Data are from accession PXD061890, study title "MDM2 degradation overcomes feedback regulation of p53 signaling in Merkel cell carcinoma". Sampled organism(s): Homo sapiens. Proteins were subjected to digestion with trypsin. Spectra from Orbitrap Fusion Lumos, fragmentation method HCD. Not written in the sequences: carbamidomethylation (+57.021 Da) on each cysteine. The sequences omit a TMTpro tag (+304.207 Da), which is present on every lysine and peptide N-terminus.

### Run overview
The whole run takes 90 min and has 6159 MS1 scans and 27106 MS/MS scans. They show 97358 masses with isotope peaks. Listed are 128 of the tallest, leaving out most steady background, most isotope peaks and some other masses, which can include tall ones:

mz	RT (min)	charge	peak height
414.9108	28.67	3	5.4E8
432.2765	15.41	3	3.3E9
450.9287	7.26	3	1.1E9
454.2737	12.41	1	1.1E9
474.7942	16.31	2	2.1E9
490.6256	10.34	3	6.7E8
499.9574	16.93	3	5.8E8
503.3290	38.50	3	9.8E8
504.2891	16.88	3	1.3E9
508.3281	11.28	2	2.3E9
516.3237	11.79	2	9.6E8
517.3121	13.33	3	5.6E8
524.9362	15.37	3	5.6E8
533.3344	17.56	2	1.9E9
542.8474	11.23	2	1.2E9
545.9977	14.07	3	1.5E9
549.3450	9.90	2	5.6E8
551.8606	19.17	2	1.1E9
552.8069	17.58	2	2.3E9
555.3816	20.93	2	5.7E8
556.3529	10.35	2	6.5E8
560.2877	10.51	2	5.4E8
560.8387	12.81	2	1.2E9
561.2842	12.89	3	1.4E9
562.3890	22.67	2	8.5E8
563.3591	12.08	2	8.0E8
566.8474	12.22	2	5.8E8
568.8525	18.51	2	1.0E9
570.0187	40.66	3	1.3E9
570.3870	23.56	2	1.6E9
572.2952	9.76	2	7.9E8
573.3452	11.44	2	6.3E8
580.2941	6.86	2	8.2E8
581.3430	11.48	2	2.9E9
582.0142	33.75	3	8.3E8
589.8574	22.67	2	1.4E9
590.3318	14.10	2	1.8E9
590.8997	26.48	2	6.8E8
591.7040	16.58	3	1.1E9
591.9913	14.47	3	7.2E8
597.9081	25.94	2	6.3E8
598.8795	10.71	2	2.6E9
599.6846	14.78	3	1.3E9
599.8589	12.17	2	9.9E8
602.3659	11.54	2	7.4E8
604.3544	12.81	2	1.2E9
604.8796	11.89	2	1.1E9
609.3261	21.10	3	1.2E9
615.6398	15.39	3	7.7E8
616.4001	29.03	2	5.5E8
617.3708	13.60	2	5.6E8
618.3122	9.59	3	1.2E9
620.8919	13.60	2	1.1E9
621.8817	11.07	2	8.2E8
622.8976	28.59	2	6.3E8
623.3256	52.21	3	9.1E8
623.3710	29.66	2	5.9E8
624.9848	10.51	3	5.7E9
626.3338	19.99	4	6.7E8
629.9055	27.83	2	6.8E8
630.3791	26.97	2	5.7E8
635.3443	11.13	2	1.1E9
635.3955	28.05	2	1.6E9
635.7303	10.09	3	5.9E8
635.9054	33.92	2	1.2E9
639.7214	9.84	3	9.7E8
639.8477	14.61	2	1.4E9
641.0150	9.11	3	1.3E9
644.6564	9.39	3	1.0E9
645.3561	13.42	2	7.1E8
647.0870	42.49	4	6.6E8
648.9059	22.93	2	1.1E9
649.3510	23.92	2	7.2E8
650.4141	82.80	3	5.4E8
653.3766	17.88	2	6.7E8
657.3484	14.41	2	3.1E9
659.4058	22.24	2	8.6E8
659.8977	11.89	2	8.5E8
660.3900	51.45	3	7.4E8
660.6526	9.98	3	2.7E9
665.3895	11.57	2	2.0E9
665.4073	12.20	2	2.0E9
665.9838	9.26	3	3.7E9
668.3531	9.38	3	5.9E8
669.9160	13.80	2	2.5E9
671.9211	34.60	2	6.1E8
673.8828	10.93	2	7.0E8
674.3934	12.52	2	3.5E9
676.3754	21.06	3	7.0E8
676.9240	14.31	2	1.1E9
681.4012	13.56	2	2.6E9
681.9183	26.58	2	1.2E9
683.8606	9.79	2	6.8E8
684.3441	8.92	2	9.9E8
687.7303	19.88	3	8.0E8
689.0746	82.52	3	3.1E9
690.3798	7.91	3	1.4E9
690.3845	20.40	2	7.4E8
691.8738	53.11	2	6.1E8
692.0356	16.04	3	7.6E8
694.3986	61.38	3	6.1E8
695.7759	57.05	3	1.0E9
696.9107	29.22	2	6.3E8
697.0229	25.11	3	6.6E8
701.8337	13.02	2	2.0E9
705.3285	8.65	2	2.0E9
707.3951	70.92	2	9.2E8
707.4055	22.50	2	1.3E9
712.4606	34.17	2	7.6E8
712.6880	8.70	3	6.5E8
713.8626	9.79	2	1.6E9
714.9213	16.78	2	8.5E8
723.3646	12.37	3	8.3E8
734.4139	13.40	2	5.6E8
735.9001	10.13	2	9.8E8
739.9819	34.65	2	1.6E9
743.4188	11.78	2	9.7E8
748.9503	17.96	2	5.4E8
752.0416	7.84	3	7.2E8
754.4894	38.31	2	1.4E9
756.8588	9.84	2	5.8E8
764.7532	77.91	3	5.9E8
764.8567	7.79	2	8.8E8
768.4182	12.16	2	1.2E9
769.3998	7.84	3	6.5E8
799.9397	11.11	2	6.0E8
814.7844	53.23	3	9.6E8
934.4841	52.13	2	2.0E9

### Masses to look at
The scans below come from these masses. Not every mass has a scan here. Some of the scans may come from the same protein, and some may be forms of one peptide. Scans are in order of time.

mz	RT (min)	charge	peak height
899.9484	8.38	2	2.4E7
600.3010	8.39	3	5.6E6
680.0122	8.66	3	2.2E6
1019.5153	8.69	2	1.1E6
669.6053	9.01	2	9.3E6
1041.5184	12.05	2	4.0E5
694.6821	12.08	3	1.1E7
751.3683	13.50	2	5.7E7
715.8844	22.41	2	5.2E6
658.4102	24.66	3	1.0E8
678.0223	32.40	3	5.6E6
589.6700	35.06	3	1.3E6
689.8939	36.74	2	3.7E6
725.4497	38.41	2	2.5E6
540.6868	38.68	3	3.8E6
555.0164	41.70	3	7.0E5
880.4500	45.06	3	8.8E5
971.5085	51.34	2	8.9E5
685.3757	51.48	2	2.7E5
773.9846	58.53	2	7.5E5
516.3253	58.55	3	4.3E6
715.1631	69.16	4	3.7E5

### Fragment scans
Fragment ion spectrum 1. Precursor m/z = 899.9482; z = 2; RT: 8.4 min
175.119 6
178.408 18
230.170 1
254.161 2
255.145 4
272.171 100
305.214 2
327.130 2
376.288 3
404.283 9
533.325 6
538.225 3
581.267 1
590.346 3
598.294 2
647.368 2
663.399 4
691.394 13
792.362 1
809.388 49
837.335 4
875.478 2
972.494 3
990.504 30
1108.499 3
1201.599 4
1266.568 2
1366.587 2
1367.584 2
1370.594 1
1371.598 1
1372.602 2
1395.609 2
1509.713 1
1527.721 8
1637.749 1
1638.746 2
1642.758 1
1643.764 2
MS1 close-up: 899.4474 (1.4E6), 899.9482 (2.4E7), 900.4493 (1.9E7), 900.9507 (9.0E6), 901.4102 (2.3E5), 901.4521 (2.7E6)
Best match: VEGTPSDPNPNDPR, very strong
Fragment assignments: 175.119 = y1 | 272.171 = y2 | 598.294 = y5 | 809.388 = y7 | 1108.499 = y10 | 1266.568 = y12 | 1395.609 = y13 | 404.283 = b1 | 533.325 = b2 | 590.346 = b3 | 691.394 = b4 | 875.478 = b6 | 990.504 = b7 | 1201.599 = b9 | 1527.721 = b12 | 254.161 = y2-H2O | 255.145 = y2-NH3 | 581.267 = y5-NH3 | 792.362 = y7-NH3 | 972.494 = b7-H2O | 1509.713 = b12-H2O | 376.288 = a1 | 663.399 = a4 | 327.130 = int DPN | 538.225 = int PNPND | 305.214 = whole tag

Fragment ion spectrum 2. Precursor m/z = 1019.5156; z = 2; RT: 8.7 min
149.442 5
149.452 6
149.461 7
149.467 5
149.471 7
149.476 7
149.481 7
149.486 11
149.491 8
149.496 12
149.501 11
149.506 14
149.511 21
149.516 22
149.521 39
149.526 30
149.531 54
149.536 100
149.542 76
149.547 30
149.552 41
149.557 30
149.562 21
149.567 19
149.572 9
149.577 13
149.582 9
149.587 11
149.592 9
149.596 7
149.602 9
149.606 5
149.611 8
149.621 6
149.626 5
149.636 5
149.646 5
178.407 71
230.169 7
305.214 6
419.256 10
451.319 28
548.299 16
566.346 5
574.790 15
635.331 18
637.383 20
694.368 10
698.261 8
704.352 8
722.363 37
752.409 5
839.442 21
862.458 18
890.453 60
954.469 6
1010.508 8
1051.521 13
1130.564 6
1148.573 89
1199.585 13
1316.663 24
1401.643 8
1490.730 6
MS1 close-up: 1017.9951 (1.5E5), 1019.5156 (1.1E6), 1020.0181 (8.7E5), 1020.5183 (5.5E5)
Best match: NESSPAPPDSDADK, very strong
Fragment assignments: 451.319 = y1 | 566.346 = y2 | 637.383 = y3 | 752.409 = y4 | 839.442 = y5 | 954.469 = y6 | 1051.521 = y7 | 1148.573 = y8 | 574.790 = y8^2+ | 1316.663 = y10 | 1490.730 = y12 | 419.256 = b1 | 548.299 = b2 | 635.331 = b3 | 722.363 = b4 | 890.453 = b6 | 1199.585 = b9 | 1401.643 = b11 | 1130.564 = y8-H2O | 704.352 = b4-H2O | 694.368 = a4 | 862.458 = a6 | 1010.508 = p-H2O^2+ | 305.214 = whole tag

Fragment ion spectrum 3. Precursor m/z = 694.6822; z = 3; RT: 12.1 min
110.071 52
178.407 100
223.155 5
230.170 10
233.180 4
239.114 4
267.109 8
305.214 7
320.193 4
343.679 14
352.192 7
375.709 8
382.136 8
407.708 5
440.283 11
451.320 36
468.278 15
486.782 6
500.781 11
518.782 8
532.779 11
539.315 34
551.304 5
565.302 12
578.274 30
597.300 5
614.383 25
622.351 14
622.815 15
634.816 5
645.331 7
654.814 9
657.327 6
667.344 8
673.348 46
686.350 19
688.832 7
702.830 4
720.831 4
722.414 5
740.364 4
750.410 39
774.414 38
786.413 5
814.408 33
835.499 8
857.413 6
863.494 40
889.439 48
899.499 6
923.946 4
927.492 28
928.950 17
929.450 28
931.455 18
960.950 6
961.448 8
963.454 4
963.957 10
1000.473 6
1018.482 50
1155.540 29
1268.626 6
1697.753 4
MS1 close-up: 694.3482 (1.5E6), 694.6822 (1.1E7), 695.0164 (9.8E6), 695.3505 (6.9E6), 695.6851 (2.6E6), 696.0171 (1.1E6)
Best match: YAM(ox)QLHEDCYK, very strong
Fragment assignments: 451.320 = y1 | 614.383 = y2 | 774.414 = y3 | 889.439 = y4 | 1018.482 = y5 | 1155.540 = y6 | 578.274 = y6^2+ | 1268.626 = y7 | 634.816 = y7^2+ | 468.278 = b1 | 539.315 = b2 | 686.350 = b3 | 814.408 = b4 | 927.492 = b5 | 532.779 = b6^2+ | 597.300 = b7^2+ | 654.814 = b8^2+ | 1000.473 = y5-H2O | 622.351 = b3-CH4SO | 750.410 = b4-CH4SO | 863.494 = b5-CH4SO | 440.283 = a1 | 786.413 = a4 | 899.499 = a5 | 673.348 = p-CH4SO^3+ | 239.114 = int HE-CO | 267.109 = int HE | 382.136 = int HED | 110.071 = Imm-H | 305.214 = whole tag

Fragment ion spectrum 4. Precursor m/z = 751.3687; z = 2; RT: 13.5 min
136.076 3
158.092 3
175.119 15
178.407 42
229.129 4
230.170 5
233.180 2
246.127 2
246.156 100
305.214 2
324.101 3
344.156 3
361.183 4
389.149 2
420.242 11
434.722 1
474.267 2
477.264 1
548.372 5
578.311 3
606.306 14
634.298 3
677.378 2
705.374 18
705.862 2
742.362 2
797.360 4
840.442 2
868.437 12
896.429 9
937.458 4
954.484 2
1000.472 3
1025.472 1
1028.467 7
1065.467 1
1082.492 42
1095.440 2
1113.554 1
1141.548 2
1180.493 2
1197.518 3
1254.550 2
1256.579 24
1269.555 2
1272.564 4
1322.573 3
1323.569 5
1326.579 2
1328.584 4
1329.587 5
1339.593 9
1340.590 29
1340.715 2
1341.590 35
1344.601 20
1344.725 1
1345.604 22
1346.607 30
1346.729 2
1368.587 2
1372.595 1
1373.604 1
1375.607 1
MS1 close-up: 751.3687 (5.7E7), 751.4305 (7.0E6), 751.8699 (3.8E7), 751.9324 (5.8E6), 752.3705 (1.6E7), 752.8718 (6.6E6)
Best match: DGEVYCIDAR, very strong
Fragment assignments: 175.119 = y1 | 246.156 = y2 | 361.183 = y3 | 474.267 = y4 | 634.298 = y5 | 797.360 = y6 | 896.429 = y7 | 1025.472 = y8 | 1082.492 = y9 | 420.242 = b1 | 477.264 = b2 | 606.306 = b3 | 705.374 = b4 | 868.437 = b5 | 1028.467 = b6 | 1141.548 = b7 | 1256.579 = b8 | 158.092 = y1-NH3 | 229.129 = y2-NH3 | 344.156 = y3-NH3 | 1065.467 = y9-NH3 | 578.311 = a3 | 677.378 = a4 | 840.442 = a5 | 1000.472 = a6 | 1113.554 = a7 | 742.362 = p-H2O^2+ | 324.101 = int YC | 389.149 = int CID | 136.076 = Imm-Y | 305.214 = whole tag

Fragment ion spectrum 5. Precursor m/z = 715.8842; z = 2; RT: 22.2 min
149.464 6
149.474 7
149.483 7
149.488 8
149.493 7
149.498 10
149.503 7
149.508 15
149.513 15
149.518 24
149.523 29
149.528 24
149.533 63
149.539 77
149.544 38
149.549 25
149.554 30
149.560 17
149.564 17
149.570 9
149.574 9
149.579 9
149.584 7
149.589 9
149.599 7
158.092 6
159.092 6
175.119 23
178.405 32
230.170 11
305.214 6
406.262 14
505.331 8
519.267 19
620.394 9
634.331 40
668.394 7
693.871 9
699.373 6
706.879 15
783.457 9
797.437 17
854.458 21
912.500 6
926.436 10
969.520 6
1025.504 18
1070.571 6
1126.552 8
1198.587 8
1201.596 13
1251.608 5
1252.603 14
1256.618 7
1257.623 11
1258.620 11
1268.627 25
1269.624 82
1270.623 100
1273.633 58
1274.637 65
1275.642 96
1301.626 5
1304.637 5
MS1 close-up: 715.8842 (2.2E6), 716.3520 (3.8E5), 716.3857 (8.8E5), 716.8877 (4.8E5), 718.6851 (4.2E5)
Best match: TVYEGPFASR, strong
Fragment assignments: 175.119 = y1 | 634.331 = y6 | 926.436 = y8 | 1025.504 = y9 | 406.262 = b1 | 505.331 = b2 | 668.394 = b3 | 797.437 = b4 | 854.458 = b5 | 158.092 = y1-NH3 | 706.879 = p-H2O^2+ | 305.214 = whole tag

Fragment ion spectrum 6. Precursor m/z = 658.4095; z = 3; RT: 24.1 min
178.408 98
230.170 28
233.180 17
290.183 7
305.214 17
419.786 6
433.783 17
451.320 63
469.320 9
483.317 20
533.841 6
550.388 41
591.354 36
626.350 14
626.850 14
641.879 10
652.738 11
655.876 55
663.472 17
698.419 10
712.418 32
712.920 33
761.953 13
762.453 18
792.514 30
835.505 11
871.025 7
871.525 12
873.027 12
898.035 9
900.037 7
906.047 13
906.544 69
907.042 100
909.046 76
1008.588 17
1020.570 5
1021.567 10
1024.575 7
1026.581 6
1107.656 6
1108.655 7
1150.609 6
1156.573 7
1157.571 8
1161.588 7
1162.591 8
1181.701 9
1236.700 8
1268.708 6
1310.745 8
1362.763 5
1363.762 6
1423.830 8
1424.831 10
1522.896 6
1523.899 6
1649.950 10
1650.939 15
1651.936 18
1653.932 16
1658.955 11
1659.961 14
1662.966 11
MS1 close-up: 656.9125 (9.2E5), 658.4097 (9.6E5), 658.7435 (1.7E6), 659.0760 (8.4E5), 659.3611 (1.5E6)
Best match: KEVTDEIVK, very strong
Fragment assignments: 451.320 = y1 | 550.388 = y2 | 663.472 = y3 | 792.514 = y4 | 1008.588 = y6 | 1107.656 = y7 | 1236.700 = y8 | 433.783 = b2^2+ | 483.317 = b3^2+ | 533.841 = b4^2+ | 1181.701 = b5 | 591.354 = b5^2+ | 1310.745 = b6 | 655.876 = b6^2+ | 1423.830 = b7 | 712.418 = b7^2+ | 1522.896 = b8 | 761.953 = b8^2+ | 652.738 = p-NH3^3+ | 305.214 = whole tag | 712.920 = b7^2+ iso1 | 762.453 = b8^2+ iso1 | 1108.655 = y7 iso1 | 1424.831 = b7 iso1 | 1523.899 = b8 iso1

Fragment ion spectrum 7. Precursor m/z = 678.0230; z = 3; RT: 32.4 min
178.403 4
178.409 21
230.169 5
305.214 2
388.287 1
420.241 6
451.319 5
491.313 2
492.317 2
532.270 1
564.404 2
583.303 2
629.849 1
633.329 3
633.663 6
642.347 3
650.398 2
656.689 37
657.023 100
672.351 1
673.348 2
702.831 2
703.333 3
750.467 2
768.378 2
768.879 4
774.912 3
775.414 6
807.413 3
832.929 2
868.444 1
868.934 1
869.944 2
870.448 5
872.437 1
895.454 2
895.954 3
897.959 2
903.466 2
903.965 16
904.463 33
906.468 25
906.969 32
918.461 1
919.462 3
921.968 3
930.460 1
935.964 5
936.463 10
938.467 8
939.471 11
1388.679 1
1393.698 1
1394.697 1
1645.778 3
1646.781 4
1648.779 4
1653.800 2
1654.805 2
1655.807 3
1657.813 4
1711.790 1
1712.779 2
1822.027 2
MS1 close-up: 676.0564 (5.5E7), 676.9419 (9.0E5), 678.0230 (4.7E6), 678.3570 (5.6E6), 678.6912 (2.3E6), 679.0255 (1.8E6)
Best match: not identified

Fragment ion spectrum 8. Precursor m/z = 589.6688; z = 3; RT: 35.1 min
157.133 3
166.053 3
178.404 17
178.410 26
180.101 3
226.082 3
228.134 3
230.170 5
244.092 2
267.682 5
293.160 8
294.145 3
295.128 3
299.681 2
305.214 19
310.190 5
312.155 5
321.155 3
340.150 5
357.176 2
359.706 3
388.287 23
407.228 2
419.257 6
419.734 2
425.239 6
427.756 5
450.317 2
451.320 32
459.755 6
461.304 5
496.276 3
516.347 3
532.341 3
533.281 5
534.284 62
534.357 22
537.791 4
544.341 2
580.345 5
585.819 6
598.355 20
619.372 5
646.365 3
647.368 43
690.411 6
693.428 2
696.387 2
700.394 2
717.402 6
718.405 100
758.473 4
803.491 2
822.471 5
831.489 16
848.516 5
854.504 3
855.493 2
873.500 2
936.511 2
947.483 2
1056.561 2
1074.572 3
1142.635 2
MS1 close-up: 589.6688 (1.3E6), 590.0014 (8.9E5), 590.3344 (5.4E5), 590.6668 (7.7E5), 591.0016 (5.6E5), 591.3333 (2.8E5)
Best match: no peptide assigned

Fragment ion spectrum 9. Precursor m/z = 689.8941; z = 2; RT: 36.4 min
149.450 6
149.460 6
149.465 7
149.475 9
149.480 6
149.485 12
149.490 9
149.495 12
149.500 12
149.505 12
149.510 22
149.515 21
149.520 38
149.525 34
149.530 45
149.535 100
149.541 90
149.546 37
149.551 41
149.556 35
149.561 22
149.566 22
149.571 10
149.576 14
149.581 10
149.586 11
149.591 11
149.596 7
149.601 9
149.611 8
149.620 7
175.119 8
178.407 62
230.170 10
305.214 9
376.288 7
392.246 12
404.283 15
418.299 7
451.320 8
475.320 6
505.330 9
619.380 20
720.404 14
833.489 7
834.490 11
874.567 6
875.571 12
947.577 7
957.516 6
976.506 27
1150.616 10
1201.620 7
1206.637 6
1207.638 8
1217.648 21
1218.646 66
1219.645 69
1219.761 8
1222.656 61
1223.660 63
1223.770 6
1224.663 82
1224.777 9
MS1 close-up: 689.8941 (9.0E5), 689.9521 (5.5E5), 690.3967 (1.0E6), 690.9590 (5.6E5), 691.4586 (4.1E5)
Best match: VAMNILNSGR, strong
Fragment assignments: 175.119 = y1 | 404.283 = b1 | 475.320 = b2 | 720.404 = b4 | 833.489 = b5 | 376.288 = a1 | 305.214 = whole tag

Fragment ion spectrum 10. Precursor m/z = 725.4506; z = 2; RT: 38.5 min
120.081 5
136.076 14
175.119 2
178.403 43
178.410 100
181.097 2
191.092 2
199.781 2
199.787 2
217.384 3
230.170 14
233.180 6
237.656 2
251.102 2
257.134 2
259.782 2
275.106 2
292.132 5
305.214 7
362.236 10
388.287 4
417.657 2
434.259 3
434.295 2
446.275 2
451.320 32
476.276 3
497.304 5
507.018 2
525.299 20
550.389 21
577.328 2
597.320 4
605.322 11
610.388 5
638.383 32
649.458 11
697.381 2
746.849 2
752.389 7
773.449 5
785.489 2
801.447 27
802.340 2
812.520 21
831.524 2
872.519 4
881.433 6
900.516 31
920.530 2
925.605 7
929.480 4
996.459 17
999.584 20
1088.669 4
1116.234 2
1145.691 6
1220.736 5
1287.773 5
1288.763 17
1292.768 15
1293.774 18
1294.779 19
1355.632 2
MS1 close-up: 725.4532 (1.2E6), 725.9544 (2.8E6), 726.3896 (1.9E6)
Best match: GYIYVVK, very strong
Fragment assignments: 451.320 = y1 | 550.389 = y2 | 649.458 = y3 | 812.520 = y4 | 925.605 = y5 | 1088.669 = y6 | 362.236 = b1 | 525.299 = b2 | 638.383 = b3 | 801.447 = b4 | 900.516 = b5 | 999.584 = b6 | 434.295 = y1-NH3 | 497.304 = a2 | 610.388 = a3 | 773.449 = a4 | 872.519 = a5 | 136.076 = Imm-Y | 305.214 = whole tag

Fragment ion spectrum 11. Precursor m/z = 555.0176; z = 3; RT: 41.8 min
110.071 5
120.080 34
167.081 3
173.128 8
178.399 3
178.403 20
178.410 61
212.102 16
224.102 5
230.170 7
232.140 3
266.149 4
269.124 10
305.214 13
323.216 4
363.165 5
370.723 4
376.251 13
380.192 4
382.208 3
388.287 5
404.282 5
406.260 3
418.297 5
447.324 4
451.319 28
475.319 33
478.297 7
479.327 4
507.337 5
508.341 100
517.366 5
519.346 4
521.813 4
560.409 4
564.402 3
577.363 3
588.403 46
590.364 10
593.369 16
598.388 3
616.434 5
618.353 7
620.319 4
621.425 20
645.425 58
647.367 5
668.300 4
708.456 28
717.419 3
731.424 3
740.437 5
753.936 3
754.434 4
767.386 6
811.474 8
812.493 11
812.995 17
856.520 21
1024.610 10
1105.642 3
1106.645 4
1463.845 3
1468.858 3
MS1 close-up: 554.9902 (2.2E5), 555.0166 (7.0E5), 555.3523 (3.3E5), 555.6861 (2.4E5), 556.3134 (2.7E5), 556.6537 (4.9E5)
Best match: AVLGPNVSIGK, very strong
Fragment assignments: 451.319 = y1 | 508.341 = y2 | 621.425 = y3 | 708.456 = y4 | 376.251 = b1 | 475.319 = b2 | 588.403 = b3 | 645.425 = b4 | 856.520 = b6 | 1024.610 = b8-H2O | 447.324 = a2 | 560.409 = a3 | 212.102 = int PN | 269.124 = int GPN | 382.208 = int LGPN | 305.214 = whole tag

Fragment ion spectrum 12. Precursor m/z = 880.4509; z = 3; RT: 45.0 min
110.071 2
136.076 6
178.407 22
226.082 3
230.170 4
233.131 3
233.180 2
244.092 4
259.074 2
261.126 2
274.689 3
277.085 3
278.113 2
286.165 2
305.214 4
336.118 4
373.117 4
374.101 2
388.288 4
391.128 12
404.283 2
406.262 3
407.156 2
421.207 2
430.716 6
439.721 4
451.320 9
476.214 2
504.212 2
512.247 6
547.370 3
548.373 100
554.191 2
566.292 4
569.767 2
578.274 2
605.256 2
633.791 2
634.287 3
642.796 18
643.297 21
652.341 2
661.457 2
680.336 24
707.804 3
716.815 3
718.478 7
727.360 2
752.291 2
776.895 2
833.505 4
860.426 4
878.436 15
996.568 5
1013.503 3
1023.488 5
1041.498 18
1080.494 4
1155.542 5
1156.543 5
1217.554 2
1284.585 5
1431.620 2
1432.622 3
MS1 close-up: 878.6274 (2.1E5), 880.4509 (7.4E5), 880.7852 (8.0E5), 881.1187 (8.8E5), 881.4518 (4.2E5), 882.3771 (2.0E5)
Best match: TCNPTYNEM(ox)LVYDGIPK, very strong
Fragment assignments: 451.320 = y1 | 548.373 = y2 | 274.689 = y2^2+ | 661.457 = y3 | 718.478 = y4 | 833.505 = y5 | 996.568 = y6 | 406.262 = b1 | 566.292 = b2 | 680.336 = b3 | 878.436 = b5 | 1041.498 = b6 | 1155.542 = b7 | 1284.585 = b8 | 1431.620 = b9 | 860.426 = b5-H2O | 1023.488 = b6-H2O | 652.341 = a3 | 1013.503 = a6 | 226.082 = int NE-H2O | 233.131 = int M(ox)L-CO | 244.092 = int NE | 259.074 = int EM(ox)-H2O | 261.126 = int M(ox)L | 277.085 = int EM(ox) | 278.113 = int YN | 336.118 = int YDG | 373.117 = int NEM(ox)-H2O | 391.128 = int NEM(ox) | 407.156 = int YNE | 476.214 = int NPTY | 504.212 = int NEM(ox)L | 554.191 = int YNEM(ox) | 605.256 = int PTYNE | 752.291 = int PTYNEM(ox) | 136.076 = Imm-Y | 305.214 = whole tag | 1156.543 = b7 iso1 | 1432.622 = b9 iso1

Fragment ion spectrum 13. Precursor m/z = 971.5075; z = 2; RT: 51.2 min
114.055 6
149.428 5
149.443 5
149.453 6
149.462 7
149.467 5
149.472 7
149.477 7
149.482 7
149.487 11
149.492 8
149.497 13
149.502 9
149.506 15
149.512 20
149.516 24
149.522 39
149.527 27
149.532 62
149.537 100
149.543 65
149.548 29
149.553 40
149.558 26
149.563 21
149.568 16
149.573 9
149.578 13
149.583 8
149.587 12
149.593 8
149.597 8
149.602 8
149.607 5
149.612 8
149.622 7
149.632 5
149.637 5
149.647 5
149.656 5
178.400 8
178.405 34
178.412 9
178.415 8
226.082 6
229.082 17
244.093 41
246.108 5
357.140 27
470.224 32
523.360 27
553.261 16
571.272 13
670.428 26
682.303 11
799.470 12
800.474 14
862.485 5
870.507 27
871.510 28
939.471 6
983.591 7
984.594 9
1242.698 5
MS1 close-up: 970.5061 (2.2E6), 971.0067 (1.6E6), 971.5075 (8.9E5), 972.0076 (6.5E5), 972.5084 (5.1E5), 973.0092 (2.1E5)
Best match: no peptide assigned

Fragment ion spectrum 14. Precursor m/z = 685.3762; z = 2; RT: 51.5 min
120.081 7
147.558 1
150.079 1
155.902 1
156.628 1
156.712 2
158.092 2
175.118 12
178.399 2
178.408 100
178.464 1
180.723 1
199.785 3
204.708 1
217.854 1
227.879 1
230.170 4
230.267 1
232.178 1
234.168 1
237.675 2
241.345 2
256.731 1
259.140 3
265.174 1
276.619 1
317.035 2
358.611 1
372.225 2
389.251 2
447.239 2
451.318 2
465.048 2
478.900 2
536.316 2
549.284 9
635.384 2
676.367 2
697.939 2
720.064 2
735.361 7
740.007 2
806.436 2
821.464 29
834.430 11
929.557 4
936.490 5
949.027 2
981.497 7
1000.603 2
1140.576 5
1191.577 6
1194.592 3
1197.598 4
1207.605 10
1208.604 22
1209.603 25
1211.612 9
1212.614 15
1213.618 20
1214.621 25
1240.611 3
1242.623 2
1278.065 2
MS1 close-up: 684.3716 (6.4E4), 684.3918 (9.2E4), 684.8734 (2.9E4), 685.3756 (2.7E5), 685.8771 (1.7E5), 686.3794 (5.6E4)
Best match: EDWVFLTR, very strong
Fragment assignments: 175.118 = y1 | 389.251 = y3 | 536.316 = y4 | 635.384 = y5 | 821.464 = y6 | 936.490 = y7 | 549.284 = b2 | 735.361 = b3 | 834.430 = b4 | 981.497 = b5 | 158.092 = y1-NH3 | 259.140 = y2-NH3 | 372.225 = y3-NH3 | 806.436 = a4 | 676.367 = p-H2O^2+ | 120.081 = Imm-F

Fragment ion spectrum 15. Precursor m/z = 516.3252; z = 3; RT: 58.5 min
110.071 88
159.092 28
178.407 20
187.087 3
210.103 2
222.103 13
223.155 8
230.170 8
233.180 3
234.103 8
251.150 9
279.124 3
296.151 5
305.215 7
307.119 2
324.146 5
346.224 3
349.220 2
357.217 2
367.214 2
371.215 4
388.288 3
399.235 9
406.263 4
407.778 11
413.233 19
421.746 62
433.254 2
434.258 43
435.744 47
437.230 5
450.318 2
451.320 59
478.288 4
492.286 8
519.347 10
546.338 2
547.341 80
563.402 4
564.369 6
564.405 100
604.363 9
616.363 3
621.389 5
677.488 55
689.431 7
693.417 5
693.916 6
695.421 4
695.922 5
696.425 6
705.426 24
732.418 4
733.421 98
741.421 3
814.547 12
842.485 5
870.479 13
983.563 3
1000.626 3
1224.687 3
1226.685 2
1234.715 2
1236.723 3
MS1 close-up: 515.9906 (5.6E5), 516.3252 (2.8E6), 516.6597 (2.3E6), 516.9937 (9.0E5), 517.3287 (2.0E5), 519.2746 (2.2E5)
Best match: EIWHLLK, very strong
Fragment assignments: 451.320 = y1 | 564.405 = y2 | 677.488 = y3 | 814.547 = y4 | 407.778 = y4^2+ | 1000.626 = y5 | 434.258 = b1 | 547.341 = b2 | 733.421 = b3 | 870.479 = b4 | 435.744 = b4^2+ | 983.563 = b5 | 492.286 = b5^2+ | 406.263 = a1 | 519.347 = a2 | 705.426 = a3 | 842.485 = a4 | 223.155 = int HL-CO | 251.150 = int HL | 296.151 = int WH-CO | 324.146 = int WH | 437.230 = int IWH | 110.071 = Imm-H | 159.092 = Imm-W | 305.215 = whole tag

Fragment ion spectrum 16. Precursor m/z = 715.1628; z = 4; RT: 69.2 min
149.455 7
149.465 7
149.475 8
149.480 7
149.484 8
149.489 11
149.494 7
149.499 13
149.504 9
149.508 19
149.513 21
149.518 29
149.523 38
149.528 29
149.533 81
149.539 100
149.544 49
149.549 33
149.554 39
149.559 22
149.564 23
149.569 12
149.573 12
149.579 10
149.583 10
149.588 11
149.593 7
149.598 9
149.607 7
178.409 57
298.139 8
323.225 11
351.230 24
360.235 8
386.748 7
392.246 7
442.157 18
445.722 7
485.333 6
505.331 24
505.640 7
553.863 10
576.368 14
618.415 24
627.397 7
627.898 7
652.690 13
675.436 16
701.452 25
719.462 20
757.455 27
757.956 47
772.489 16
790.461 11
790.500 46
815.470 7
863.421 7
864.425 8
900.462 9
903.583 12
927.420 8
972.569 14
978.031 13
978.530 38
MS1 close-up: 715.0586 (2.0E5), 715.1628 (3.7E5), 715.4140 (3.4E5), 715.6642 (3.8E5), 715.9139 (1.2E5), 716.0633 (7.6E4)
Best match: none found

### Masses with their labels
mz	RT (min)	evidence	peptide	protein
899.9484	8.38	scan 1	VEGTPSDPNPNDPR	GMPPA
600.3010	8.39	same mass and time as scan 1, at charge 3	VEGTPSDPNPNDPR	GMPPA
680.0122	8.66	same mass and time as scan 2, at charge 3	NESSPAPPDSDADK	SMG8
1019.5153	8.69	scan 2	NESSPAPPDSDADK	SMG8
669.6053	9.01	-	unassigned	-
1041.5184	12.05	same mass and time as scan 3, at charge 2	YAM(ox)QLHEDCYK	SMG8
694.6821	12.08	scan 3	YAM(ox)QLHEDCYK	SMG8
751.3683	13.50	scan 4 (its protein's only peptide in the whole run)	DGEVYCIDAR	EHMT1 (or a close relative) (rests on one peptide)
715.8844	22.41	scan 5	TVYEGPFASR	CHUK
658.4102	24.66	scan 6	KEVTDEIVK	WARS1
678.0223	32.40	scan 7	unassigned	-
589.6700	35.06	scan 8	unassigned	-
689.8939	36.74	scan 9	VAMNILNSGR	ACAD9
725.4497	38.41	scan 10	GYIYVVK	PIK3C2B
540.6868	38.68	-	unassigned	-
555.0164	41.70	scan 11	AVLGPNVSIGK	GMPPA
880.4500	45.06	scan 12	TCNPTYNEM(ox)LVYDGIPK	PIK3C2B
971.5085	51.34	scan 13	unassigned	-
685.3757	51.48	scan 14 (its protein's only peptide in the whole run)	EDWVFLTR	TMEM145 (rests on one peptide)
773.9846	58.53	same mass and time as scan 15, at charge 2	EIWHLLK	CHUK
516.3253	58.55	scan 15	EIWHLLK	CHUK
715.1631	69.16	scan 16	unassigned	-

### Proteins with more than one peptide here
- Scans 1 and 11: 2 peptides of Mannose-1-phosphate guanylyltransferase regulatory subunit alpha (GMPPA, Q96IJ6). These scans cover residues 299-309 and 353-366 of its 420 residues.
- Scans 2 and 3: 2 peptides of Nonsense-mediated mRNA decay factor SMG8 (SMG8, Q8ND04). These scans cover residues 547-557 and 665-678 of its 991 residues.
- Scans 5 and 15: 2 peptides of Inhibitor of nuclear factor kappa-B kinase subunit alpha (CHUK, O15111). These scans cover residues 392-401 and 649-655 of its 745 residues.
- Scans 10 and 12: 2 peptides of Phosphatidylinositol 4-phosphate 3-kinase C2 domain-containing subunit beta (PIK3C2B, O00750). These scans cover residues 1384-1390 and 1564-1580 of its 1634 residues.